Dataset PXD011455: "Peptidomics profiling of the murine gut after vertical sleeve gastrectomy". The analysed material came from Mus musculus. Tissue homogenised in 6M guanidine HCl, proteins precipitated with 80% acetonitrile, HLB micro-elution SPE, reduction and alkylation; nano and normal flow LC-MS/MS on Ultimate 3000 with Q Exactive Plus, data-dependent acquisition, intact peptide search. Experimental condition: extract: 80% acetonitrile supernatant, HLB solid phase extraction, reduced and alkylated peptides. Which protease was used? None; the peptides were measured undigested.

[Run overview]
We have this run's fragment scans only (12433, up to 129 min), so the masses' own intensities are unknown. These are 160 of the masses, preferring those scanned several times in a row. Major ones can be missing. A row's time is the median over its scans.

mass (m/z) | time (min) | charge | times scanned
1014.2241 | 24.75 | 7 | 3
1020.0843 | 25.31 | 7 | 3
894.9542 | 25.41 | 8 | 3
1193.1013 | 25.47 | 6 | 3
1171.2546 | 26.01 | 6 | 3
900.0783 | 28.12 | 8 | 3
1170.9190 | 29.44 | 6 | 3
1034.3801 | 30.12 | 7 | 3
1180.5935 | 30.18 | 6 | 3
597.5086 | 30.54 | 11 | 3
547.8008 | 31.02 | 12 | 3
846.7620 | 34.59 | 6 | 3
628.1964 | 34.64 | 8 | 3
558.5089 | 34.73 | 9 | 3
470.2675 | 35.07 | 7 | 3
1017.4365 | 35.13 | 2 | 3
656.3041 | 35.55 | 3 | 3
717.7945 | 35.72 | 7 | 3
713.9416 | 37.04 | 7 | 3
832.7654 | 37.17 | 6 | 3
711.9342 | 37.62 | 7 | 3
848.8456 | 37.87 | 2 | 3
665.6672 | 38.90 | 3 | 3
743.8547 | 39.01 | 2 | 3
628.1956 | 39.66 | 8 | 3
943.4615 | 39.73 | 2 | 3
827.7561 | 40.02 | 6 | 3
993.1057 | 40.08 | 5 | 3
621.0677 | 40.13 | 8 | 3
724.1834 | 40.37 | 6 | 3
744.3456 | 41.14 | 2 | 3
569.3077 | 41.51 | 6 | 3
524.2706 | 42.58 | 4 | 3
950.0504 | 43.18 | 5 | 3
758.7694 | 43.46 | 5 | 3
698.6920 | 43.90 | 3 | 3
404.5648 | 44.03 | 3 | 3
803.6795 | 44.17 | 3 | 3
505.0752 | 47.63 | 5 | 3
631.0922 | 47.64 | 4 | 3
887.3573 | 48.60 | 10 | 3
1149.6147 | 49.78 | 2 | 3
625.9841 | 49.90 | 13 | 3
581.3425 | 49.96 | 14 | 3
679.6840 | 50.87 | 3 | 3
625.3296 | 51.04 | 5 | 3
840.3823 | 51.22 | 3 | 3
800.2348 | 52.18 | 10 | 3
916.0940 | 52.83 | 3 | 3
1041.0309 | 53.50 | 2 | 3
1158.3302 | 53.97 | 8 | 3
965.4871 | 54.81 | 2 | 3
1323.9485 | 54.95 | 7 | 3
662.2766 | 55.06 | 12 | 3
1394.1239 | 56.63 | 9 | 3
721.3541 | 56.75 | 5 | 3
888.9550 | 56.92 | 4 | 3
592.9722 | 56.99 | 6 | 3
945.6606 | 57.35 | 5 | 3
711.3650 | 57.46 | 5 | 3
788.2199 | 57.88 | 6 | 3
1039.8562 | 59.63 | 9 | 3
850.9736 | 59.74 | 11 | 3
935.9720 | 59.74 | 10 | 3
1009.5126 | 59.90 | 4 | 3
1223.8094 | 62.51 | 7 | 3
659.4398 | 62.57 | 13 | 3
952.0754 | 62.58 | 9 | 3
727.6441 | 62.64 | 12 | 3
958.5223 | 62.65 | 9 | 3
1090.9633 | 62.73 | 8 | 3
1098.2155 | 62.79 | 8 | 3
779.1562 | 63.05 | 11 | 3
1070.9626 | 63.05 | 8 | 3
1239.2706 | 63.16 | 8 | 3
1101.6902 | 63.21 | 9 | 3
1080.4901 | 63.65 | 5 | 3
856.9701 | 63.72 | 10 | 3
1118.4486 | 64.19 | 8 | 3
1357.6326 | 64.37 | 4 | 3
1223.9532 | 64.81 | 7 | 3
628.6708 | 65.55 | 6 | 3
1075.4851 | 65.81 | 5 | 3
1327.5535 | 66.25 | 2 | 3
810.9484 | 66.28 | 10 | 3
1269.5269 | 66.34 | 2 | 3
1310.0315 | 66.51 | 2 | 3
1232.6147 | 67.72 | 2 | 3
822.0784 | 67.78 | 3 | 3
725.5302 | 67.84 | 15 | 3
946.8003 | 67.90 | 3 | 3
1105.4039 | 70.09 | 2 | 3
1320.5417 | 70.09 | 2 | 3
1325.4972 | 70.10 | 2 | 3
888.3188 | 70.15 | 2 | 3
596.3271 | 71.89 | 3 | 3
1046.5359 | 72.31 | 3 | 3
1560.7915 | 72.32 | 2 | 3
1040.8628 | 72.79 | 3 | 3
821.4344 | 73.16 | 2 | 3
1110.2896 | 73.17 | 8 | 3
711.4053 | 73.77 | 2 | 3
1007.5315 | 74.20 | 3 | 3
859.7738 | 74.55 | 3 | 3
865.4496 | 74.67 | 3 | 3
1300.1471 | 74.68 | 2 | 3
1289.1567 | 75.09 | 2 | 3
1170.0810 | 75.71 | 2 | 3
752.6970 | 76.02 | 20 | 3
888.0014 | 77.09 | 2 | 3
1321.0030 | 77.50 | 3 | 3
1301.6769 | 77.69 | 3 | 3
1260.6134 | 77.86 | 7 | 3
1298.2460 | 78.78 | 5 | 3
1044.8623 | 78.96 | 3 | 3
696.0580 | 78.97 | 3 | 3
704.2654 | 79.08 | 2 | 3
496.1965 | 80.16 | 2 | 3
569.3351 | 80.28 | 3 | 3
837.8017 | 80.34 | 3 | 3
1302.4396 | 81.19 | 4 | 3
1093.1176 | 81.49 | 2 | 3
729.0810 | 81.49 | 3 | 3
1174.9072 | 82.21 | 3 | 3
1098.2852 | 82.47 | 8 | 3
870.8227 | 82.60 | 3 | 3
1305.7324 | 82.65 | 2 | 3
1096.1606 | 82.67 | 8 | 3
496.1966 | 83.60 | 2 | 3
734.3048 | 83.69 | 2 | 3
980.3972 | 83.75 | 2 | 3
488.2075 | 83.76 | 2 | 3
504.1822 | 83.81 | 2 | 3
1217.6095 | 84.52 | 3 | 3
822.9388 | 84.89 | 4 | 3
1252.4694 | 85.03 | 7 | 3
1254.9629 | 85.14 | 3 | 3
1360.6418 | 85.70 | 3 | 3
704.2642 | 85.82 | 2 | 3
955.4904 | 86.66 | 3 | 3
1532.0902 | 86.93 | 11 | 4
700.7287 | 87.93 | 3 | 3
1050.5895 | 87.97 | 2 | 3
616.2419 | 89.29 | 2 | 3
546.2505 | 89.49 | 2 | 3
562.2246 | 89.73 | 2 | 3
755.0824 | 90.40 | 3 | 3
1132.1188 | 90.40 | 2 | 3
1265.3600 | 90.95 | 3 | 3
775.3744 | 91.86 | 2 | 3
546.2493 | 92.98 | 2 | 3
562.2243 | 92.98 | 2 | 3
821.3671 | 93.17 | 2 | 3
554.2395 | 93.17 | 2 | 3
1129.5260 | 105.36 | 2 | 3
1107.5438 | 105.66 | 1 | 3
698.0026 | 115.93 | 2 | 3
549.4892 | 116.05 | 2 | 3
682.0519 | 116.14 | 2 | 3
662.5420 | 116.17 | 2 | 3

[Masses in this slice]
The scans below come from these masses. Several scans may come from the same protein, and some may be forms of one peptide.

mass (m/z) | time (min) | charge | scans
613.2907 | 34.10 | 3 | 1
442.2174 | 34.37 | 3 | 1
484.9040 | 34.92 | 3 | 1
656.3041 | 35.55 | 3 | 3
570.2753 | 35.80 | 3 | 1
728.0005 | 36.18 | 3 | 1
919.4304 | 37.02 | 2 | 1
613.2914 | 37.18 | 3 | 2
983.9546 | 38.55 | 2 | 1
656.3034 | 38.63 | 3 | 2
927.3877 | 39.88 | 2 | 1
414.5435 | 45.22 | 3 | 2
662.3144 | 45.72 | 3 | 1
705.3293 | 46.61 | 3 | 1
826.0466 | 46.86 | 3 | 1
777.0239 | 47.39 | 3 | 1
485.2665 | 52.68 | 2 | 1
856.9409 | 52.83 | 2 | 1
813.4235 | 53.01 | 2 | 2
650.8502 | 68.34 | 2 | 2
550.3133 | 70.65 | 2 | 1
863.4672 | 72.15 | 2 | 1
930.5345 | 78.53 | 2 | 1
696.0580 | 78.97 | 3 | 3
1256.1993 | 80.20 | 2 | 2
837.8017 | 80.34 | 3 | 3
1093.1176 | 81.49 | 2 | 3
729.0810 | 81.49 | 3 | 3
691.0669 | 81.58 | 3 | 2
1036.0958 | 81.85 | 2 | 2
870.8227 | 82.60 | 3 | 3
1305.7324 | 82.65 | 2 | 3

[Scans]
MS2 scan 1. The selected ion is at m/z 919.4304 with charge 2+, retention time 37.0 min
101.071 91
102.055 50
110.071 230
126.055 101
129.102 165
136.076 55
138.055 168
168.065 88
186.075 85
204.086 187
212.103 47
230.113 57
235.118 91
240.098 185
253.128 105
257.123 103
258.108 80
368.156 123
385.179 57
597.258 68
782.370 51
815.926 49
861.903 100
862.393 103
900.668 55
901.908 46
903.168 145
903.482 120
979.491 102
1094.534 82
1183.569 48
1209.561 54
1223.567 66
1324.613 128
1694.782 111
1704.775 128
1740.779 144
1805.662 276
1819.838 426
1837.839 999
First choice: EQQQTEDELQDKIHP
Chance of being right: 0.90
Alternatives: none in contention
From: Beta-casein (CSN2, P02666, Bos taurus), a common contaminant
Annotation: 101.071 imm. Q; 102.055 a1; 110.071 imm. H; 230.113 a2; 235.118 y2-H2O; 240.098 b2-H2O; 253.128 y2; 258.108 b2; 368.156 b3-H2O; 385.179 int. QQQ; 597.258 b5-H2O; 782.370 y13-NH3^2; 861.903 b14^2; 1094.534 y9; 1223.567 y10; 1324.613 y11; 1704.775 b14-H2O; 1837.839 p

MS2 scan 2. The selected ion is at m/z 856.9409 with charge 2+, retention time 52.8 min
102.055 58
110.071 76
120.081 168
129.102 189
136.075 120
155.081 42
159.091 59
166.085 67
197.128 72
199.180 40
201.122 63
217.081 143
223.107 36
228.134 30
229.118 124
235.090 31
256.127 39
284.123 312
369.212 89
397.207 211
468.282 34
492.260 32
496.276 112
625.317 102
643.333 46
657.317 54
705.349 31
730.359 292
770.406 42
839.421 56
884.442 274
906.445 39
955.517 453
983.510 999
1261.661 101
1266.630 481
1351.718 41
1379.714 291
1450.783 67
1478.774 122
First choice: RELEELNVPGEIVES
Chance of being right: 0.99
Alternatives: none in contention
From: Beta-casein (CSN2, P02666, Bos taurus), a common contaminant
Annotation: 102.055 imm. E; 155.081 int. PG; 197.128 int. VP; 201.122 int. VE-CO; 217.081 y2-H2O; 228.134 int. LN; 229.118 int. VE; 235.090 y2; 284.123 int. PGE; 397.207 int. PGEI; 492.260 b8^2; 496.276 int. PGEIV; 625.317 int. PGEIVE; 657.317 b5; 730.359 y7; 770.406 b6; 884.442 b7; 955.517 a8; 983.510 b8; 1266.630 b11; 1351.718 a12; 1379.714 b12; 1450.783 a13; 1478.774 b13

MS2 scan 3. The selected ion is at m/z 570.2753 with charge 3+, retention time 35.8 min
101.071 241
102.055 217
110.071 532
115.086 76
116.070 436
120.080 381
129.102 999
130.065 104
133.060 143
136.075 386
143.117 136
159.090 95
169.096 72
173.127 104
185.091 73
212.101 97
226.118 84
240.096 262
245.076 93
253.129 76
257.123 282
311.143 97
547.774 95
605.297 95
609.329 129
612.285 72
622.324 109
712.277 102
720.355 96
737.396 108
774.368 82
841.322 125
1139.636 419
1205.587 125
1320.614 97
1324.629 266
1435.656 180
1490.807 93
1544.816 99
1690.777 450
First choice: QQQTEDELQDKIHP
Chance of being right: 0.99
Alternatives: none in contention
From: Beta-casein (CSN2, P02666, Bos taurus), a common contaminant
Annotation: 101.071 a1; 102.055 imm. E; 110.071 imm. H; 116.070 y1; 240.096 b2-NH3; 253.129 y2; 257.123 b2; 547.774 y9^2; 609.329 y5; 712.277 b6-H2O; 720.355 y6-NH3; 737.396 y6; 841.322 b7-H2O; 1205.587 y10-H2O; 1324.629 y11; 1435.656 y12-NH3

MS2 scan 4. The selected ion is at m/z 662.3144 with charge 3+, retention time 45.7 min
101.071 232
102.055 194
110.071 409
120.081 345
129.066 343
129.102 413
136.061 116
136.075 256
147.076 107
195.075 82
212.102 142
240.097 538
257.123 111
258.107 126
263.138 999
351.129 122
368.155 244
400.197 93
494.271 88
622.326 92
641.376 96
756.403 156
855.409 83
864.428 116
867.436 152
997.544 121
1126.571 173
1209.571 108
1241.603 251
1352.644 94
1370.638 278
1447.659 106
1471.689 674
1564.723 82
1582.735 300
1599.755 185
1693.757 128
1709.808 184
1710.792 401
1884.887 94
Relative to scan 1, this peptide measures about 147.08 Da heavier. The peaks in common include that scan's b2. Moved by the same mass: that scan's y2 to 400.197 (y3 here), y9 to 1241.603 (y10 here), y10 to 1370.638 (y11 here), y11 to 1471.689 (y12 here).
First choice: EQQQTEDELQDKIHPF
Chance of being right: 0.99
Alternatives: none in contention
From: Beta-casein (CSN2, P02666, Bos taurus), a common contaminant
Annotation: 101.071 imm. Q; 102.055 a1; 110.071 imm. H; 120.081 imm. F; 240.097 b2-H2O; 257.123 int. QQ; 258.107 b2; 263.138 y2; 368.155 b3-H2O; 400.197 y3; 494.271 int. DKIH; 641.376 y5; 756.403 y6; 855.409 y14-H2O^2; 864.428 y14^2; 867.436 y7-NH3; 997.544 y8; 1126.571 y9; 1241.603 y10; 1352.644 y11-H2O; 1370.638 y11; 1471.689 y12; 1582.735 y13-NH3; 1599.755 y13; 1709.808 y14-H2O; 1710.792 y14-NH3

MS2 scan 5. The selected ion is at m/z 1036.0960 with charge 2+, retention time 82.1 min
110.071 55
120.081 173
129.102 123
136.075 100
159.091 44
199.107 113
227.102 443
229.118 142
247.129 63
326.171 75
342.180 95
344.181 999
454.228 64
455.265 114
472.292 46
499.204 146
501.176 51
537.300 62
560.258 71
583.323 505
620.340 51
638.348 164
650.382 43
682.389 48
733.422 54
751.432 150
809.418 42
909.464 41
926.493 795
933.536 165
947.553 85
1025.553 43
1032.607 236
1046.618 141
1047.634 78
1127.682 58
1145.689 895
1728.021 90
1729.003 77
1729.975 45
First choice: IPPLTQTPVVVPPFLQPEV
Chance of being right: 0.90
Alternatives: none in contention
From: Beta-casein (CSN2, P02666, Bos taurus), a common contaminant
Annotation: 120.081 imm. F; 199.107 int. TP; 227.102 int. PE; 229.118 y2-H2O; 247.129 y2; 326.171 y3-H2O; 342.180 int. PPF; 344.181 y3; 454.228 y4-H2O; 455.265 int. PPFL; 537.300 int. PPLTQ; 583.323 int. PPFLQ; 638.348 int. PPLTQT; 650.382 b6; 733.422 b7-H2O; 751.432 b7; 909.464 y8-NH3; 926.493 y8; 947.553 b9; 1025.553 y9; 1046.618 b10; 1127.682 b11-H2O; 1145.689 b11; 1728.021 b16

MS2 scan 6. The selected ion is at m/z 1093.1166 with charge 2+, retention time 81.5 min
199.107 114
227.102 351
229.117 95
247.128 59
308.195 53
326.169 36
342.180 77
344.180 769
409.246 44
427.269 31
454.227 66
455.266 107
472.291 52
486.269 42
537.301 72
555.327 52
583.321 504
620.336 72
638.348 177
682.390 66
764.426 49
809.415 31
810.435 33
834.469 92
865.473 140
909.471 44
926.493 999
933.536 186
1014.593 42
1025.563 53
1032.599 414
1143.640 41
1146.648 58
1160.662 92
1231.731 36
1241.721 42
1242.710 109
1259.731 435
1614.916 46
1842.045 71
Compared with scan 5, the neutral mass is about 114.04 Da heavier. The peaks in common include scan 5's y2, y3, y8 and y9. Moved by the same mass: that scan's b6 to 764.426 (b7 here), b7 to 865.473 (b8 here), b10 to 1160.662 (b11 here), b11 to 1259.731 (b12 here), b16 to 1842.045 (b17 here).
First choice: NIPPLTQTPVVVPPFLQPEV
Chance of being right: 0.90
Alternatives: none in contention
From: Beta-casein (CSN2, P02666, Bos taurus), a common contaminant
Annotation: 199.107 int. TP; 227.102 int. PE; 229.117 y2-H2O; 247.128 y2; 308.195 int. IPP; 326.169 y3-H2O; 342.180 int. PPF; 344.180 y3; 409.246 int. PPLT; 454.227 y4-H2O; 455.266 int. PPFL; 486.269 int. PFLQ; 537.301 int. PPLTQ; 583.321 int. PPFLQ; 638.348 int. PPLTQT; 764.426 b7; 865.473 b8; 909.471 y8-NH3; 926.493 y8; 1025.563 y9; 1143.640 b11-NH3; 1160.662 b11; 1231.731 a12; 1241.721 b12-H2O; 1242.710 b12-NH3; 1259.731 b12; 1842.045 b17

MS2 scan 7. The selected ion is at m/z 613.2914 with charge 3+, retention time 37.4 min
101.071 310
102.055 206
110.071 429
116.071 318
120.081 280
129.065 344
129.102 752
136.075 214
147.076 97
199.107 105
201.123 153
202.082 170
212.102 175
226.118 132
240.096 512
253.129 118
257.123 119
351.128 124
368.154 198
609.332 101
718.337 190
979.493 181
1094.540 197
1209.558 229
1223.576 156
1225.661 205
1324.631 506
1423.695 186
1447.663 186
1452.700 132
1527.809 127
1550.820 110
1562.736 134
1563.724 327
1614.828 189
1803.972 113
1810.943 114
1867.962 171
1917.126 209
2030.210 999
The same neutral mass as scan 1, at another charge and at about the same time. Shared peaks include scan 1's y2, y9, y10 and y11.
First choice: EQQQTEDELQDKIHP
Chance of being right: 0.99
Alternatives: none in contention
From: Beta-casein (CSN2, P02666, Bos taurus), a common contaminant
Annotation: 101.071 imm. Q; 102.055 a1; 110.071 imm. H; 116.071 y1; 240.096 b2-H2O; 253.129 y2; 368.154 b3-H2O; 609.332 y5; 718.337 y12-NH3^2; 1094.540 y9; 1223.576 y10; 1324.631 y11; 1452.700 y12; 1562.736 y13-H2O; 1563.724 y13-NH3

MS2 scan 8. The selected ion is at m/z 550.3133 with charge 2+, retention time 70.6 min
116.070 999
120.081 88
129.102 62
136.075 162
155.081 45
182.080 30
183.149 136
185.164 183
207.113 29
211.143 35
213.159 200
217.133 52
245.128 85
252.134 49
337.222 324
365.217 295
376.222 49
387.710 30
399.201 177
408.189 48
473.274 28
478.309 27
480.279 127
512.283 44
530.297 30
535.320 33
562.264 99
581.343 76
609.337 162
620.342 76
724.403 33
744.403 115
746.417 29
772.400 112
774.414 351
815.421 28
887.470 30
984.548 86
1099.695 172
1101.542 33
First choice: LVYPFPGPIP
Chance of being right: 0.95
Alternatives: none in contention
From: Beta-casein (CSN2, P02666, Bos taurus), a common contaminant
Annotation: 116.070 y1; 120.081 imm. F; 136.075 imm. Y; 155.081 int. PG; 185.164 a2; 211.143 y2-H2O; 213.159 b2; 217.133 int. PF-CO; 245.128 int. PF; 252.134 int. PGP; 365.217 y4-H2O; 376.222 b3; 399.201 int. PFPG; 408.189 int. YPF; 473.274 b4; 480.279 y5; 609.337 int. PFPGPI; 620.342 b5; 724.403 y7; 746.417 a7; 774.414 b7; 887.470 y8; 984.548 b9

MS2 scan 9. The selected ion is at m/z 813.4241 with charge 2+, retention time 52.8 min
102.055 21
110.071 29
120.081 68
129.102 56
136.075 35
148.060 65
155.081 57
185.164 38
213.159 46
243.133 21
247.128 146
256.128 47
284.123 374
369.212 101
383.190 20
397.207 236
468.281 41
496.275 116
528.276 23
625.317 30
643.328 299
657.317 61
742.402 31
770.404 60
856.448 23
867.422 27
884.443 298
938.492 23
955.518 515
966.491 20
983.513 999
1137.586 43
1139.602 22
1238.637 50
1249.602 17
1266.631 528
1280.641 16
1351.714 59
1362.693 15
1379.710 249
Relative to scan 2, this peptide measures about 87.03 Da lighter. Shared peaks include that scan's b5, b6, b7, b8, b11 and b12. Moved by the same mass: scan 2's y2 to 148.060 (y1 here), y7 to 643.328 (y6 here).
First choice: RELEELNVPGEIVE
Chance of being right: 0.99
Alternatives: none in contention
From: Beta-casein (CSN2, P02666, Bos taurus), a common contaminant
Annotation: 102.055 imm. E; 148.060 y1; 155.081 int. PG; 185.164 int. IV-CO; 213.159 int. IV; 243.133 int. EL; 247.128 y2; 284.123 int. PGE; 383.190 int. VPGE; 397.207 int. PGEI; 496.275 int. PGEIV; 528.276 b4; 625.317 y6-H2O; 643.328 y6; 657.317 b5; 742.402 y7; 770.404 b6; 856.448 a7; 867.422 b7-NH3; 884.443 b7; 955.518 a8; 966.491 b8-NH3; 983.513 b8; 1137.586 b10; 1238.637 a11; 1249.602 b11-NH3; 1266.631 b11; 1351.714 a12; 1362.693 b12-NH3; 1379.710 b12

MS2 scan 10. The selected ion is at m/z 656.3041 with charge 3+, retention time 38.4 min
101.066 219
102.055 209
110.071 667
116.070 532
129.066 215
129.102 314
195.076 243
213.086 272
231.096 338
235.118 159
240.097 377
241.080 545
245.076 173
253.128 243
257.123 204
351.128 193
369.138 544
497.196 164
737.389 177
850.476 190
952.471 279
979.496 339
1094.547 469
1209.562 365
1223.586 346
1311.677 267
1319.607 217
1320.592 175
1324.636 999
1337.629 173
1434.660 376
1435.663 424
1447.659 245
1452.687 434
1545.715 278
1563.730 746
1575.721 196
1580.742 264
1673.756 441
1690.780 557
Relative to scan 7, the neutral mass is about 129.04 Da heavier. Shared peaks include that scan's y1, y2, y9, y10, y11 and y12.
First choice: EEQQQTEDELQDKIHP
Chance of being right: 0.99
Alternatives: none in contention
From: Beta-casein (CSN2, P02666, Bos taurus), a common contaminant
Annotation: 102.055 a1; 110.071 imm. H; 116.070 y1; 231.096 a2; 235.118 y2-H2O; 241.080 b2-H2O; 245.076 int. ED; 253.128 y2; 257.123 int. QQ; 369.138 b3-H2O; 497.196 b4-H2O; 737.389 y6; 850.476 y7; 1094.547 y9; 1223.586 y10; 1324.636 y11; 1434.660 y12-H2O; 1435.663 y12-NH3; 1452.687 y12; 1563.730 y13-NH3; 1580.742 y13; 1690.780 y14-H2O

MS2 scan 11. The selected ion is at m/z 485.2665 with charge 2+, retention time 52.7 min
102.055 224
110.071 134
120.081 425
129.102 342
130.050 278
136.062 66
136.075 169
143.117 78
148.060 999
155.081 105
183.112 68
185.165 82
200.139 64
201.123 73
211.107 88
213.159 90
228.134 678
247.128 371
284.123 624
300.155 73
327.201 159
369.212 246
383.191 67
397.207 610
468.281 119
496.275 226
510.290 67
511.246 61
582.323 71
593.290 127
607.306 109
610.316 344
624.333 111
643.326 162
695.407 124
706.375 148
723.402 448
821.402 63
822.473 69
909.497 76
Relative to scan 9, this peptide measures about 656.32 Da lighter. The peaks in common include scan 9's y1, y2 and y6. Shifted by that mass: that scan's b7 to 228.134 (b2 here), b8 to 327.201 (b3 here), b11 to 610.316 (b6 here), b12 to 723.402 (b7 here).
First choice: LNVPGEIVE
Chance of being right: 0.90
Alternatives: none in contention
From: Beta-casein (CSN2, P02666, Bos taurus), a common contaminant
Annotation: 102.055 imm. E; 130.050 y1-H2O; 148.060 y1; 155.081 int. PG; 185.165 int. IV-CO; 200.139 a2; 211.107 b2-NH3; 213.159 int. IV; 228.134 b2; 247.128 y2; 284.123 int. PGE; 300.155 int. GEI; 327.201 b3; 383.191 int. VPGE; 397.207 int. PGEI; 496.275 int. PGEIV; 582.323 a6; 593.290 b6-NH3; 610.316 b6; 643.326 y6; 695.407 a7; 706.375 b7-NH3; 723.402 b7; 822.473 b8

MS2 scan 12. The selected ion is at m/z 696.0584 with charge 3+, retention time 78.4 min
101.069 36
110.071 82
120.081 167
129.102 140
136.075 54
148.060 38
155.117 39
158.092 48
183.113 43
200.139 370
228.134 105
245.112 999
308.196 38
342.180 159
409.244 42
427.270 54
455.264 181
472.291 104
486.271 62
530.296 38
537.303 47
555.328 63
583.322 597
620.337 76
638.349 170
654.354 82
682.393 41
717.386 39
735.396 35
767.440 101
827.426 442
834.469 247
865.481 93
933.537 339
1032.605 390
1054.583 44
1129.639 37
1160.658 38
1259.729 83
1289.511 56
Against scan 6, the neutral mass is about 99.07 Da lighter. Shared peaks include scan 6's b8, b11 and b12. Moved by the same mass: that scan's y2 to 148.060 (y1 here), y3 to 245.112 (y2 here), y8 to 827.426 (y7 here).
First choice: NIPPLTQTPVVVPPFLQPE
Chance of being right: 0.90
Alternatives: none in contention
From: Beta-casein (CSN2, P02666, Bos taurus), a common contaminant
Annotation: 101.069 imm. Q; 120.081 imm. F; 148.060 y1; 200.139 a2; 228.134 b2; 245.112 y2; 308.196 int. IPP; 342.180 int. PPF; 409.244 int. PPLT; 455.264 int. PPFL; 486.271 int. PFLQ; 537.303 int. PPLTQ; 583.322 int. PPFLQ; 638.349 int. PPLTQT; 827.426 y7; 865.481 b8; 1160.658 b11; 1259.729 b12

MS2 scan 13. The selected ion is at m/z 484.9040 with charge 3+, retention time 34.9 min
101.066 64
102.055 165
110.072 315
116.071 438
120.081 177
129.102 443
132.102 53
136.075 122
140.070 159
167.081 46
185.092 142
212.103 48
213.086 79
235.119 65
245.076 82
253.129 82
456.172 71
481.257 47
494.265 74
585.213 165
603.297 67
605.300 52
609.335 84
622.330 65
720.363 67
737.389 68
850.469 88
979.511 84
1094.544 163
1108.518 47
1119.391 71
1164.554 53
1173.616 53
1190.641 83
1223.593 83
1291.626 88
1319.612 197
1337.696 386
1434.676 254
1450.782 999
Compared with scan 3, the neutral mass is about 256.11 Da lighter. Recurring here: that scan's y1, y2, y5 and y6.
First choice: QTEDELQDKIHP
Chance of being right: 0.99
Alternatives: none in contention
From: Beta-casein (CSN2, P02666, Bos taurus), a common contaminant
Annotation: 102.055 imm. E; 110.072 imm. H; 116.071 y1; 212.103 b2-H2O; 213.086 b2-NH3; 235.119 y2-H2O; 253.129 y2; 456.172 b4-H2O; 481.257 y8-H2O^2; 585.213 b5-H2O; 603.297 y10-H2O^2; 609.335 y5; 720.363 y6-NH3; 737.389 y6; 850.469 y7; 979.511 y8; 1094.544 y9; 1223.593 y10; 1319.612 b11-H2O

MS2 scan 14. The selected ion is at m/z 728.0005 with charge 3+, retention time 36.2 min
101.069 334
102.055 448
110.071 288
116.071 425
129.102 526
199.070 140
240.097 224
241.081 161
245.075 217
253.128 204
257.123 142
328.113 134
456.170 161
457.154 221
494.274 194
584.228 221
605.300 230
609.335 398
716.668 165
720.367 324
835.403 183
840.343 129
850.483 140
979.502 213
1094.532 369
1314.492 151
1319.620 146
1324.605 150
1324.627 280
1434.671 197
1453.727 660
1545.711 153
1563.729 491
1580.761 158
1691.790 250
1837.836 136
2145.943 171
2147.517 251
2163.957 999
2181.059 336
Relative to scan 10, the neutral mass is about 215.09 Da heavier. Shared peaks include scan 10's y1, y2, y7, y9, y11 and y13.
First choice: QSEEQQQTEDELQDKIHP
Chance of being right: 0.99
Alternatives: none in contention
From: Beta-casein (CSN2, P02666, Bos taurus), a common contaminant
Annotation: 101.069 imm. Q; 102.055 imm. E; 110.071 imm. H; 116.071 y1; 199.070 b2-NH3; 245.075 int. ED; 253.128 y2; 257.123 int. QQ; 328.113 b3-NH3; 456.170 b4-H2O; 457.154 b4-NH3; 494.274 int. DKIH; 584.228 b5-H2O; 609.335 y5; 720.367 y6-NH3; 840.343 b7-H2O; 850.483 y7; 979.502 y8; 1094.532 y9; 1314.492 b11-H2O; 1324.627 y11; 1434.671 y12-H2O; 1563.729 y13-NH3; 1580.761 y13; 1691.790 y14-NH3; 1837.836 y15

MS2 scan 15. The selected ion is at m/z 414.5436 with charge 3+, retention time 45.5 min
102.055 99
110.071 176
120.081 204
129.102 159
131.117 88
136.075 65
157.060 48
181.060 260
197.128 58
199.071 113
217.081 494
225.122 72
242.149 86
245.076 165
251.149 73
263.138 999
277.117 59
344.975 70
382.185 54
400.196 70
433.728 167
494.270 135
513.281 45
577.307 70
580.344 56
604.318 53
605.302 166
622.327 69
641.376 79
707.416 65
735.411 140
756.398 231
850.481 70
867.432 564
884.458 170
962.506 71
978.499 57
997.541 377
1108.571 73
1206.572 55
Relative to scan 4, the neutral mass is about 743.31 Da lighter. Recurring here: scan 4's y2, y3, y5, y6 and y8.
First choice: DELQDKIHPF
Chance of being right: 0.99
Alternatives: none in contention
From: Beta-casein (CSN2, P02666, Bos taurus), a common contaminant
Annotation: 102.055 imm. E; 110.071 imm. H; 120.081 imm. F; 217.081 a2; 242.149 int. LQ; 245.076 b2; 251.149 int. IH; 263.138 y2; 382.185 y3-H2O; 400.196 y3; 433.728 y7-H2O^2; 494.270 int. DKIH; 513.281 y4; 641.376 y5; 756.398 y6; 867.432 y7-NH3; 884.458 y7; 997.541 y8; 1108.571 y9-H2O

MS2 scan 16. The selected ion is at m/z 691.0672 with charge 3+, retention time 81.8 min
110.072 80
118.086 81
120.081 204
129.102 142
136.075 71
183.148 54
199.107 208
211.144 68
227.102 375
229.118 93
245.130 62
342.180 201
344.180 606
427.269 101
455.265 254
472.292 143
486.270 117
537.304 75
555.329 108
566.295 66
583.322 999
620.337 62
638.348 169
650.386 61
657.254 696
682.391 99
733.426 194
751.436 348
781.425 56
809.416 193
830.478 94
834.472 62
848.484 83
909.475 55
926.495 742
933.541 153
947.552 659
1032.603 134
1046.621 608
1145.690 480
The same neutral mass as scan 5, at another charge and at about the same time. The peaks in common include scan 5's b6, b7, b9, b10, b11, y3 and y8.
First choice: IPPLTQTPVVVPPFLQPEV
Chance of being right: 0.99
Alternatives: none in contention
From: Beta-casein (CSN2, P02666, Bos taurus), a common contaminant
Annotation: 118.086 y1; 120.081 imm. F; 183.148 a2; 199.107 int. TP; 211.144 b2; 227.102 int. PE; 229.118 y2-H2O; 245.130 int. PF; 342.180 int. PPF; 344.180 y3; 455.265 int. PPFL; 486.270 int. PFLQ; 537.304 int. PPLTQ; 583.322 int. PPFLQ; 638.348 int. PPLTQT; 650.386 b6; 733.426 b7-H2O; 751.436 b7; 830.478 b8-H2O; 848.484 b8; 909.475 y8-NH3; 926.495 y8; 947.552 b9; 1046.621 b10; 1145.690 b11

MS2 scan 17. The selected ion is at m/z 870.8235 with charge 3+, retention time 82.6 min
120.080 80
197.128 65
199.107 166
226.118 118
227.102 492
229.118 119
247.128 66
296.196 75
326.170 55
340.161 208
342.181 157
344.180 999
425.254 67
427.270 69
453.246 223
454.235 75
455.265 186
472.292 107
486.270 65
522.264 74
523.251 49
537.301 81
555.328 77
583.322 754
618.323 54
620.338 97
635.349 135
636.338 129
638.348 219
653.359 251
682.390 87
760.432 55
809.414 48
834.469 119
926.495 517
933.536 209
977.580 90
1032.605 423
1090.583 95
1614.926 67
Relative to scan 6, this peptide measures about 425.23 Da heavier. Shared peaks include that scan's y2, y3 and y8.
First choice: SLPQNIPPLTQTPVVVPPFLQPEV
Chance of being right: 0.60
Alternatives: another sequence or form - 0.40
From: Beta-casein (CSN2, P02666, Bos taurus), a common contaminant, if the peptide is right
Annotation: 120.080 imm. F; 229.118 y2-H2O; 247.128 y2; 296.196 int. PVV; 326.170 y3-H2O; 340.161 int. PQN; 342.181 int. PPF; 344.180 y3; 453.246 int. LPQN; 454.235 y4-H2O; 455.265 int. PPFL; 486.270 int. PFLQ; 522.264 b5-H2O; 523.251 b5-NH3; 537.301 int. PPLTQ; 583.322 int. PPFLQ; 635.349 b6-H2O; 636.338 b6-NH3; 638.348 int. PPLTQT; 653.359 b6; 926.495 y8

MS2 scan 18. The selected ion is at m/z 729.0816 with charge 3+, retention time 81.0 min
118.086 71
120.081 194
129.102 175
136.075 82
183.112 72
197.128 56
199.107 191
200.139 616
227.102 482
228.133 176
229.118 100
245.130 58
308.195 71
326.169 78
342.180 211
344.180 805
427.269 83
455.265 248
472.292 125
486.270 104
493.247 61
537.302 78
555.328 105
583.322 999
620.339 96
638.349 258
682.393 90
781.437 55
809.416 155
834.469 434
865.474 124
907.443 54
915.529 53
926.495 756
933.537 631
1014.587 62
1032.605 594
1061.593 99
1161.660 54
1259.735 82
Same neutral mass as scan 6, at another charge. The peaks in common include that scan's b8, b12, y3 and y8.
First choice: NIPPLTQTPVVVPPFLQPEV
Chance of being right: 0.90
Alternatives: none in contention
From: Beta-casein (CSN2, P02666, Bos taurus), a common contaminant
Annotation: 118.086 y1; 120.081 imm. F; 200.139 a2; 228.133 b2; 229.118 y2-H2O; 308.195 int. IPP; 326.169 y3-H2O; 342.180 int. PPF; 344.180 y3; 455.265 int. PPFL; 486.270 int. PFLQ; 537.302 int. PPLTQ; 583.322 int. PPFLQ; 638.349 int. PPLTQT; 865.474 b8; 926.495 y8; 1061.593 b10; 1259.735 b12

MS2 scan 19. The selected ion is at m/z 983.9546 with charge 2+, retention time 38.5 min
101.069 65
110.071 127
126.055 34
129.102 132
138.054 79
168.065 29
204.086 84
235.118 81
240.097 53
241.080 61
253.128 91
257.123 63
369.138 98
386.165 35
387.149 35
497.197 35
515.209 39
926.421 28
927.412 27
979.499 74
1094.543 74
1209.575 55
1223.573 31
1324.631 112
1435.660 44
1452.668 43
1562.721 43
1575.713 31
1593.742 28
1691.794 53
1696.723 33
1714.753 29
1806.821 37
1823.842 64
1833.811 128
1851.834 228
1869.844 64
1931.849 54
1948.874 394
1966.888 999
Same neutral mass as scan 10, at another charge and at about the same time. Recurring here: scan 10's y2, y9, y10, y11 and y12.
First choice: EEQQQTEDELQDKIHP
Chance of being right: 0.90
Alternatives: none in contention
From: Beta-casein (CSN2, P02666, Bos taurus), a common contaminant
Annotation: 101.069 imm. Q; 110.071 imm. H; 235.118 y2-H2O; 241.080 b2-H2O; 253.128 y2; 369.138 b3-H2O; 386.165 int. EQQ; 387.149 b3; 497.197 b4-H2O; 515.209 b4; 926.421 b15^2; 979.499 y8; 1094.543 y9; 1223.573 y10; 1324.631 y11; 1435.660 y12-NH3; 1452.668 y12; 1562.721 y13-H2O; 1691.794 y14-NH3; 1696.723 b14-H2O; 1714.753 b14; 1823.842 a15; 1833.811 b15-H2O; 1851.834 b15; 1966.888 p

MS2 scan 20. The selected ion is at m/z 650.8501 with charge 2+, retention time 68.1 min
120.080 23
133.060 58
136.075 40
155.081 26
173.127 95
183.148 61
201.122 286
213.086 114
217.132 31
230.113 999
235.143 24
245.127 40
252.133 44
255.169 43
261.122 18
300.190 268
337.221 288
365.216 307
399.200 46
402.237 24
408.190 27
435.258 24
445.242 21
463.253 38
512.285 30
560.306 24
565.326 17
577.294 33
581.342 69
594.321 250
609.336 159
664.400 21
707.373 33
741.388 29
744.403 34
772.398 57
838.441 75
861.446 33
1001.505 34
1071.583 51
First choice: SLVYPFPGPIPN
Chance of being right: 0.99
Alternatives: none in contention
From: Beta-casein (CSN2, P02666, Bos taurus), a common contaminant
Annotation: 120.080 imm. F; 133.060 y1; 136.075 imm. Y; 155.081 int. PG; 173.127 a2; 201.122 b2; 213.086 y2-NH3; 217.132 int. PF-CO; 230.113 y2; 245.127 int. PF; 252.133 int. PGP; 261.122 int. YP; 300.190 b3; 365.216 int. PGPI; 399.200 int. PFPG; 408.190 int. YPF; 435.258 a4; 445.242 b4-H2O; 463.253 b4; 560.306 b5; 577.294 y6-NH3; 594.321 y6; 609.336 int. PFPGPI; 707.373 b6; 741.388 y7; 838.441 y8; 861.446 b8; 1001.505 y9; 1071.583 b10

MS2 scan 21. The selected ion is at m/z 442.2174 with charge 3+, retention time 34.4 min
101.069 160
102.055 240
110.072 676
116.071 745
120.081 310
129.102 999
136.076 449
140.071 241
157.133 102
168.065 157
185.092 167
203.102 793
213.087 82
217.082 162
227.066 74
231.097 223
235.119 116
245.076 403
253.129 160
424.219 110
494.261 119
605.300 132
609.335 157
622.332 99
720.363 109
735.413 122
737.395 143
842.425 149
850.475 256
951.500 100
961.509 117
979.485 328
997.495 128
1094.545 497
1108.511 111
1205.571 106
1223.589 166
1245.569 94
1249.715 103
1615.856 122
Compared with scan 13, the neutral mass is about 128.06 Da lighter. The peaks in common include scan 13's y1, y2, y5, y6, y7, y9 and y10.
First choice: TEDELQDKIHP
Chance of being right: 0.99
Alternatives: none in contention
From: Beta-casein (CSN2, P02666, Bos taurus), a common contaminant
Annotation: 102.055 imm. E; 110.072 imm. H; 116.071 y1; 203.102 a2; 213.087 b2-H2O; 217.082 int. ED-CO; 227.066 int. ED-H2O; 231.097 b2; 235.119 y2-H2O; 245.076 int. ED; 253.129 y2; 609.335 y5; 720.363 y6-NH3; 737.395 y6; 850.475 y7; 961.509 y8-H2O; 1094.545 y9; 1205.571 y10-H2O; 1223.589 y10

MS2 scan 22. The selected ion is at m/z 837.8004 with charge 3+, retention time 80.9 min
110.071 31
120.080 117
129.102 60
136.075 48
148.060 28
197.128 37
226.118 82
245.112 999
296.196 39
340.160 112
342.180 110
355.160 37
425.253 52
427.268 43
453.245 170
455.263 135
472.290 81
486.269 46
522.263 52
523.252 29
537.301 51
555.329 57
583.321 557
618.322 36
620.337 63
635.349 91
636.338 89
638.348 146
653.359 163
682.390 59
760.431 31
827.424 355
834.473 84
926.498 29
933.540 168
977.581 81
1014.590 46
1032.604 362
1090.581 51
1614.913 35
Against scan 12, the neutral mass is about 425.23 Da heavier. Recurring here: that scan's y1, y2 and y7. Moved by the same mass: scan 12's b2 to 653.359 (b6 here).
First choice: SLPQNIPPLTQTPVVVPPFLQPE
Chance of being right: 0.60
Alternatives: another sequence or form - 0.40
From: Beta-casein (CSN2, P02666, Bos taurus), a common contaminant, if the peptide is right
Annotation: 120.080 imm. F; 148.060 y1; 197.128 int. PV; 226.118 int. PQ; 245.112 y2; 296.196 int. PVV; 340.160 int. PQN; 342.180 int. PPF; 355.160 y3-H2O; 453.245 int. LPQN; 455.263 int. PPFL; 486.269 int. PFLQ; 522.263 b5-H2O; 523.252 b5-NH3; 537.301 int. PPLTQ; 583.321 int. PPFLQ; 635.349 b6-H2O; 636.338 b6-NH3; 638.348 int. PPLTQT; 653.359 b6; 827.424 y7; 926.498 y8

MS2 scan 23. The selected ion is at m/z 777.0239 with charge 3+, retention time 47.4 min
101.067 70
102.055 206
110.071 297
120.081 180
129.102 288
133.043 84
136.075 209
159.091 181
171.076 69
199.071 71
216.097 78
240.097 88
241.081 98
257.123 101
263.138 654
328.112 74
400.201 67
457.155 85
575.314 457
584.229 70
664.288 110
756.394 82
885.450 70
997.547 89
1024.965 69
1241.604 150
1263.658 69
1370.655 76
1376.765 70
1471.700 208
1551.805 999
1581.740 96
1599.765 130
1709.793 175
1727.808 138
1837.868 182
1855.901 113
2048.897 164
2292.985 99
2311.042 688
Relative to scan 14, the neutral mass is about 147.07 Da heavier. Shifted by that mass: that scan's y1 to 263.138 (y2 here), y2 to 400.201 (y3 here), y5 to 756.394 (y6 here), y7 to 997.547 (y8 here), y9 to 1241.604 (y10 here).
First choice: QSEEQQQTEDELQDKIHPF
Chance of being right: 0.99
Alternatives: none in contention
From: Beta-casein (CSN2, P02666, Bos taurus), a common contaminant
Annotation: 102.055 imm. E; 110.071 imm. H; 120.081 imm. F; 199.071 b2-NH3; 216.097 b2; 257.123 int. QQ; 263.138 y2; 328.112 b3-NH3; 400.201 y3; 457.155 b4-NH3; 584.229 b5-H2O; 756.394 y6; 997.547 y8; 1024.965 b17-H2O^2; 1241.604 y10; 1370.655 y11; 1471.700 y12; 1581.740 y13-H2O; 1599.765 y13; 1709.793 y14-H2O; 1727.808 y14; 1837.868 y15-H2O; 1855.901 y15; 2048.897 b17-H2O

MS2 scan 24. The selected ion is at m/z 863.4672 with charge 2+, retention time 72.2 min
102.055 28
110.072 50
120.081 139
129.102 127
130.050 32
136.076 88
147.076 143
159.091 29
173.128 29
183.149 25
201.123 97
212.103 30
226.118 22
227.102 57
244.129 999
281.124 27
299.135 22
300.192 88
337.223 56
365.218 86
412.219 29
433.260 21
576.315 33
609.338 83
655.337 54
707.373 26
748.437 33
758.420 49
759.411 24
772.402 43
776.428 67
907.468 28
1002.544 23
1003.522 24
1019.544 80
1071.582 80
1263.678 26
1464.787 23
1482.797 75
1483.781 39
Compared with scan 20, the neutral mass is about 425.23 Da heavier. The peaks in common include that scan's b2, b3, b6 and b10. Shifted by that mass: scan 20's y2 to 655.337 (y6 here), y6 to 1019.544 (y10 here), y8 to 1263.678 (y12 here).
First choice: SLVYPFPGPIPNSLPQ
Chance of being right: 0.90
Alternatives: none in contention
From: Beta-casein (CSN2, P02666, Bos taurus), a common contaminant
Annotation: 120.081 imm. F; 130.050 y1-NH3; 136.076 imm. Y; 147.076 y1; 173.128 a2; 201.123 b2; 212.103 int. PN; 226.118 y2-H2O; 227.102 y2-NH3; 244.129 y2; 281.124 int. PNS-H2O; 299.135 int. PNS; 300.192 b3; 365.218 int. PGPI; 412.219 int. IPNS; 576.315 int. PGPIPN; 609.338 int. PFPGPI; 655.337 y6; 707.373 b6; 1019.544 y10; 1071.582 b10; 1263.678 y12; 1464.787 b14-H2O; 1482.797 b14

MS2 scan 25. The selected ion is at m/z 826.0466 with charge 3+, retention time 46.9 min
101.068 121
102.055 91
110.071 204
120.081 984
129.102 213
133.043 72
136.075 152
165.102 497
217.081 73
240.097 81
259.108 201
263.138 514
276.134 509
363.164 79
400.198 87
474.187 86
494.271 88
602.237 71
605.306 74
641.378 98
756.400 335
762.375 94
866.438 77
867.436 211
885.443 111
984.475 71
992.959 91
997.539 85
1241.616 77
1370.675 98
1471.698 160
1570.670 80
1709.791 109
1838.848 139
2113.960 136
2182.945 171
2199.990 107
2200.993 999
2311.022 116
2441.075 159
Against scan 23, the neutral mass is about 147.07 Da heavier. The peaks in common include that scan's y2, y3, y6, y8, y10, y11 and y12. Shifted by that mass: scan 23's b2 to 363.164 (b3 here).
First choice: FQSEEQQQTEDELQDKIHPF
Chance of being right: 0.99
Alternatives: none in contention
From: Beta-casein (CSN2, P02666, Bos taurus), a common contaminant
Annotation: 102.055 imm. E; 110.071 imm. H; 120.081 imm. F; 217.081 int. SE; 259.108 b2-NH3; 263.138 y2; 276.134 b2; 363.164 b3; 400.198 y3; 494.271 int. DKIH; 641.378 y5; 756.400 y6; 866.438 y7-H2O; 867.436 y7-NH3; 992.959 y16^2; 997.539 y8; 1241.616 y10; 1370.675 y11; 1471.698 y12; 1709.791 y14-H2O; 1838.848 y15-NH3; 2113.960 y17; 2200.993 y18; 2311.022 b19

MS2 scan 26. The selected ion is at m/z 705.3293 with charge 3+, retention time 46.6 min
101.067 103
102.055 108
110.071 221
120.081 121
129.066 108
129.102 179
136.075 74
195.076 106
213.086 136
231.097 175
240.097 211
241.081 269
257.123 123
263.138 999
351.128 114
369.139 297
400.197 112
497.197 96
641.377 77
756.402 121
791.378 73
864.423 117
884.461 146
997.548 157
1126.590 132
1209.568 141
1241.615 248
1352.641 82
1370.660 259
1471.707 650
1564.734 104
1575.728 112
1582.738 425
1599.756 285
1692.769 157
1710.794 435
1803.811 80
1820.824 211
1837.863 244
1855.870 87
Compared with scan 4, the neutral mass is about 129.04 Da heavier. Shared peaks include that scan's y6, y8, y9, y10, y11, y12, y13 and y14^2.
First choice: EEQQQTEDELQDKIHPF
Chance of being right: 0.99
Alternatives: none in contention
From: Beta-casein (CSN2, P02666, Bos taurus), a common contaminant
Annotation: 102.055 a1; 110.071 imm. H; 120.081 imm. F; 231.097 a2; 241.081 b2-H2O; 257.123 int. QQ; 263.138 y2; 369.139 b3-H2O; 400.197 y3; 497.197 b4-H2O; 641.377 y5; 756.402 y6; 791.378 y13-H2O^2; 864.423 y14^2; 884.461 y7; 997.548 y8; 1126.590 y9; 1241.615 y10; 1352.641 y11-H2O; 1370.660 y11; 1471.707 y12; 1582.738 y13-NH3; 1599.756 y13; 1710.794 y14-NH3; 1837.863 y15-H2O; 1855.870 y15

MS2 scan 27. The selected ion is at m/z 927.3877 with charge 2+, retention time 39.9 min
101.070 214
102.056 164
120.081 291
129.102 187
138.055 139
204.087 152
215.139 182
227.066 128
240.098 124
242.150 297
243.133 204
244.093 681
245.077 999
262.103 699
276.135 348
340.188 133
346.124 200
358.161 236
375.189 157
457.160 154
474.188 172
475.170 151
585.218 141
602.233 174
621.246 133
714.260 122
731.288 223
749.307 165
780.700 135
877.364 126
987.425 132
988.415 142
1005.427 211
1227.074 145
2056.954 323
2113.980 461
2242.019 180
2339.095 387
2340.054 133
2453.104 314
First choice: FQSEEQQQTEDELQD
Chance of being right: 0.99
Alternatives: none in contention
From: Beta-casein (CSN2, P02666, Bos taurus), a common contaminant
Annotation: 101.070 imm. Q; 102.056 imm. E; 120.081 imm. F; 215.139 int. EL-CO; 242.150 int. LQ; 243.133 int. EL; 244.093 y2-H2O; 245.077 y2-NH3; 262.103 y2; 276.135 b2; 346.124 int. SEE; 358.161 y3-NH3; 375.189 y3; 475.170 int. TEDE; 602.233 y5-NH3; 621.246 b5; 731.288 b6-H2O; 749.307 b6; 877.364 b7; 987.425 b8-H2O; 988.415 b8-NH3; 1005.427 b8

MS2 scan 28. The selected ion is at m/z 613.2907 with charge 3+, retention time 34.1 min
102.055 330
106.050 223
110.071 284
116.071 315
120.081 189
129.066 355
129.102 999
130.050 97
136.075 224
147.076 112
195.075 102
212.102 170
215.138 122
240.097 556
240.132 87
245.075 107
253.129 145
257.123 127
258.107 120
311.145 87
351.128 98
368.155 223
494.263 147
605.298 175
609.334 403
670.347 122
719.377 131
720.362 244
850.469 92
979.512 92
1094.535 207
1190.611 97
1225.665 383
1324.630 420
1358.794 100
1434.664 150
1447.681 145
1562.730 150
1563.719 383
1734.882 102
Same precursor as scan 7, but 3 min earlier. Shared peaks include scan 7's y1, y2, y5, y9 and y11.
First choice: EQQQTEDELQDKIHP
Chance of being right: 0.99
Alternatives: none in contention
From: Beta-casein (CSN2, P02666, Bos taurus), a common contaminant
Annotation: 102.055 a1; 110.071 imm. H; 116.071 y1; 240.097 b2-H2O; 245.075 int. ED; 253.129 y2; 257.123 int. QQ; 258.107 b2; 368.155 b3-H2O; 609.334 y5; 719.377 y6-H2O; 720.362 y6-NH3; 850.469 y7; 979.512 y8; 1094.535 y9; 1324.630 y11; 1434.664 y12-H2O; 1562.730 y13-H2O; 1563.719 y13-NH3

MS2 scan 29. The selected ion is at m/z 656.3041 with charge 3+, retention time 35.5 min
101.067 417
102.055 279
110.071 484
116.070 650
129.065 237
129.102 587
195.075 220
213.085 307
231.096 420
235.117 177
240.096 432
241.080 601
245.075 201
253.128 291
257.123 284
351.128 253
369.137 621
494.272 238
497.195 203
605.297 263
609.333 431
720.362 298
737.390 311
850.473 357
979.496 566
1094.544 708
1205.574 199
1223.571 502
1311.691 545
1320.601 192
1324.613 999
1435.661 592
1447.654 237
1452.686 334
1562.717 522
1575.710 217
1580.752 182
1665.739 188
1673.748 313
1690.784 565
Same precursor as scan 10, but 3 min earlier. The peaks in common include scan 10's y2, y6, y7, y9, y10, y11, y12 and y13.
First choice: EEQQQTEDELQDKIHP
Chance of being right: 0.99
Alternatives: none in contention
From: Beta-casein (CSN2, P02666, Bos taurus), a common contaminant
Annotation: 102.055 a1; 110.071 imm. H; 116.070 y1; 231.096 a2; 235.117 y2-H2O; 241.080 b2-H2O; 245.075 int. ED; 253.128 y2; 257.123 int. QQ; 369.137 b3-H2O; 494.272 int. DKIH; 497.195 b4-H2O; 609.333 y5; 720.362 y6-NH3; 737.390 y6; 850.473 y7; 1094.544 y9; 1205.574 y10-H2O; 1223.571 y10; 1324.613 y11; 1435.661 y12-NH3; 1452.686 y12; 1562.717 y13-H2O; 1580.752 y13; 1690.784 y14-H2O

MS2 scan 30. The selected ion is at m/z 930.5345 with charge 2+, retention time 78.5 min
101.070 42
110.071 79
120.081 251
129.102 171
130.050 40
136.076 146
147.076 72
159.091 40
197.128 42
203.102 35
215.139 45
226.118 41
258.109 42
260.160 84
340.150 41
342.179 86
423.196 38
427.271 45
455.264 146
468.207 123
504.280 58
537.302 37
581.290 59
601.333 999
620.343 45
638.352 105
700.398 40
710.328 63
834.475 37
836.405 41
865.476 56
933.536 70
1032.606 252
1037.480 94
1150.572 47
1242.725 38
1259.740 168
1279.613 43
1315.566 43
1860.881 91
Relative to scan 12, the neutral mass is about 226.10 Da lighter. Shared peaks include scan 12's b8 and b12. Moved by the same mass: scan 12's y7 to 601.333 (y5 here).
First choice: NIPPLTQTPVVVPPFLQ
Chance of being right: 0.90
Alternatives: none in contention
From: Beta-casein (CSN2, P02666, Bos taurus), a common contaminant
Annotation: 101.070 imm. Q; 120.081 imm. F; 130.050 y1-NH3; 147.076 y1; 197.128 int. PV; 215.139 int. LT; 260.160 y2; 342.179 int. PPF; 455.264 int. PPFL; 504.280 y4; 537.302 int. PPLTQ; 601.333 y5; 638.352 int. PPLTQT; 700.398 y6; 865.476 b8; 1259.740 b12

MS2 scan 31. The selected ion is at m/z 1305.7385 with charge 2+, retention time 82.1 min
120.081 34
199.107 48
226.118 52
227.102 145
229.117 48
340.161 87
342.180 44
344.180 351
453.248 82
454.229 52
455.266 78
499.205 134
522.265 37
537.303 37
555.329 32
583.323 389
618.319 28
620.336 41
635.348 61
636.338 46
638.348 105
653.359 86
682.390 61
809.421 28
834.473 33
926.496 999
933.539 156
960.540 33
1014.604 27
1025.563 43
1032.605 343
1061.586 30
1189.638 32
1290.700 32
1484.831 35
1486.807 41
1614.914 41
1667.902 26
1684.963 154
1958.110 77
Relative to scan 18, the neutral mass is about 425.24 Da heavier. Shared peaks include scan 18's y3 and y8. Shifted by that mass: scan 18's b2 to 653.359 (b6 here), b8 to 1290.700 (b12 here), b10 to 1486.807 (b14 here), b12 to 1684.963 (b16 here).
First choice: SLPQNIPPLTQTPVVVPPFLQPEV
Chance of being right: 0.90
Alternatives: none in contention
From: Beta-casein (CSN2, P02666, Bos taurus), a common contaminant
Annotation: 120.081 imm. F; 199.107 int. TP; 226.118 int. PQ; 227.102 int. PE; 229.117 y2-H2O; 340.161 int. PQN; 342.180 int. PPF; 344.180 y3; 454.229 y4-H2O; 455.266 int. PPFL; 522.265 b5-H2O; 537.303 int. PPLTQ; 583.323 int. PPFLQ; 635.348 b6-H2O; 636.338 b6-NH3; 638.348 int. PPLTQT; 653.359 b6; 926.496 y8; 960.540 b9; 1025.563 y9; 1061.586 b10; 1189.638 b11; 1290.700 b12; 1486.807 b14; 1684.963 b16; 1958.110 y18

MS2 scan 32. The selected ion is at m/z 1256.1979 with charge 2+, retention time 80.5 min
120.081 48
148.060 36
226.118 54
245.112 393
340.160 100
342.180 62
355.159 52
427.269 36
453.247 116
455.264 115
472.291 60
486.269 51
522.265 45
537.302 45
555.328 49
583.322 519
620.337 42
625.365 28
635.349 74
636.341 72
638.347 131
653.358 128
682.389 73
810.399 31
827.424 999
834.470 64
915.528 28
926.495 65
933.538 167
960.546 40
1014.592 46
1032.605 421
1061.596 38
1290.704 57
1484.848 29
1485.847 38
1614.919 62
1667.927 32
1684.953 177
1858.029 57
Against scan 31, the neutral mass is about 99.08 Da lighter. The peaks in common include that scan's b6, b9, b10, b12 and b16. Moved by the same mass: scan 31's y8 to 827.424 (y7 here), y9 to 926.495 (y8 here).
First choice: SLPQNIPPLTQTPVVVPPFLQPE
Chance of being right: 0.90
Alternatives: none in contention
From: Beta-casein (CSN2, P02666, Bos taurus), a common contaminant
Annotation: 120.081 imm. F; 148.060 y1; 226.118 int. PQ; 245.112 y2; 340.160 int. PQN; 342.180 int. PPF; 355.159 y3-H2O; 455.264 int. PPFL; 486.269 int. PFLQ; 522.265 b5-H2O; 537.302 int. PPLTQ; 583.322 int. PPFLQ; 625.365 a6; 635.349 b6-H2O; 638.347 int. PPLTQT; 653.358 b6; 810.399 y7-NH3; 827.424 y7; 926.495 y8; 960.546 b9; 1061.596 b10; 1290.704 b12; 1667.927 b16-NH3; 1684.953 b16

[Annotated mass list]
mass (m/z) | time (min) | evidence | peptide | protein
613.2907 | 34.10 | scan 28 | EQQQTEDELQDKIHP | CSN2 of Bos taurus, a contaminant
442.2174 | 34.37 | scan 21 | TEDELQDKIHP | CSN2 of Bos taurus, a contaminant
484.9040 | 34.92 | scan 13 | QTEDELQDKIHP | CSN2 of Bos taurus, a contaminant
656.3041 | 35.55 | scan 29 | EEQQQTEDELQDKIHP | CSN2 of Bos taurus, a contaminant
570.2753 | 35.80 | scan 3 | QQQTEDELQDKIHP | CSN2 of Bos taurus, a contaminant
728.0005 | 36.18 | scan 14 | QSEEQQQTEDELQDKIHP | CSN2 of Bos taurus, a contaminant
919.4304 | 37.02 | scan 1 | EQQQTEDELQDKIHP | CSN2 of Bos taurus, a contaminant
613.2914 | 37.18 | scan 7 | EQQQTEDELQDKIHP | CSN2 of Bos taurus, a contaminant
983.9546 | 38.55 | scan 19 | EEQQQTEDELQDKIHP | CSN2 of Bos taurus, a contaminant
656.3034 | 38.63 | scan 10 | EEQQQTEDELQDKIHP | CSN2 of Bos taurus, a contaminant
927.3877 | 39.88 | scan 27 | FQSEEQQQTEDELQD | CSN2 of Bos taurus, a contaminant
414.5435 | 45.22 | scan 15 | DELQDKIHPF | CSN2 of Bos taurus, a contaminant
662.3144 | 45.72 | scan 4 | EQQQTEDELQDKIHPF | CSN2 of Bos taurus, a contaminant
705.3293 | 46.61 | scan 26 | EEQQQTEDELQDKIHPF | CSN2 of Bos taurus, a contaminant
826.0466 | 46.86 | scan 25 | FQSEEQQQTEDELQDKIHPF | CSN2 of Bos taurus, a contaminant
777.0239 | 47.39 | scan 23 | QSEEQQQTEDELQDKIHPF | CSN2 of Bos taurus, a contaminant
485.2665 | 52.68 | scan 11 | LNVPGEIVE | CSN2 of Bos taurus, a contaminant
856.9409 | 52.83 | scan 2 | RELEELNVPGEIVES | CSN2 of Bos taurus, a contaminant
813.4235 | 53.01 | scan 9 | RELEELNVPGEIVE | CSN2 of Bos taurus, a contaminant
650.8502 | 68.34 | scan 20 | SLVYPFPGPIPN | CSN2 of Bos taurus, a contaminant
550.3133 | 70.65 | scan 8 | LVYPFPGPIP | CSN2 of Bos taurus, a contaminant
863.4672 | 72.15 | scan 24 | SLVYPFPGPIPNSLPQ | CSN2 of Bos taurus, a contaminant
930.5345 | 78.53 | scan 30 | NIPPLTQTPVVVPPFLQ | CSN2 of Bos taurus, a contaminant
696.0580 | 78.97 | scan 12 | NIPPLTQTPVVVPPFLQPE | CSN2 of Bos taurus, a contaminant
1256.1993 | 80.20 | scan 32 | SLPQNIPPLTQTPVVVPPFLQPE | CSN2 of Bos taurus, a contaminant
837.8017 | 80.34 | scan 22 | SLPQNIPPLTQTPVVVPPFLQPE (uncertain) | CSN2 of Bos taurus, a contaminant, if the peptide is right
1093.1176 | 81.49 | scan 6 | NIPPLTQTPVVVPPFLQPEV | CSN2 of Bos taurus, a contaminant
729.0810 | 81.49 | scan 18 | NIPPLTQTPVVVPPFLQPEV | CSN2 of Bos taurus, a contaminant
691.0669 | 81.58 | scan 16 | IPPLTQTPVVVPPFLQPEV | CSN2 of Bos taurus, a contaminant
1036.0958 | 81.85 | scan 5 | IPPLTQTPVVVPPFLQPEV | CSN2 of Bos taurus, a contaminant
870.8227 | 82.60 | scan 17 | SLPQNIPPLTQTPVVVPPFLQPEV (uncertain) | CSN2 of Bos taurus, a contaminant, if the peptide is right
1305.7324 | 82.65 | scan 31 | SLPQNIPPLTQTPVVVPPFLQPEV | CSN2 of Bos taurus, a contaminant

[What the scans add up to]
- Scans 1, 2, 3, 4, 5, 6, 7, 8, 9, 10, 11, 12, 13, 14, 15, 16, 18, 19, 20, 21, 23, 24, 25, 26, 27, 28, 29, 30, 31 and 32: 24 peptides of Beta-casein (CSN2, P02666, Bos taurus), a common contaminant. These scans cover residues 16-30, 48-67 and 72-107 of its 224 residues. Scans 17 and 22 may belong here too.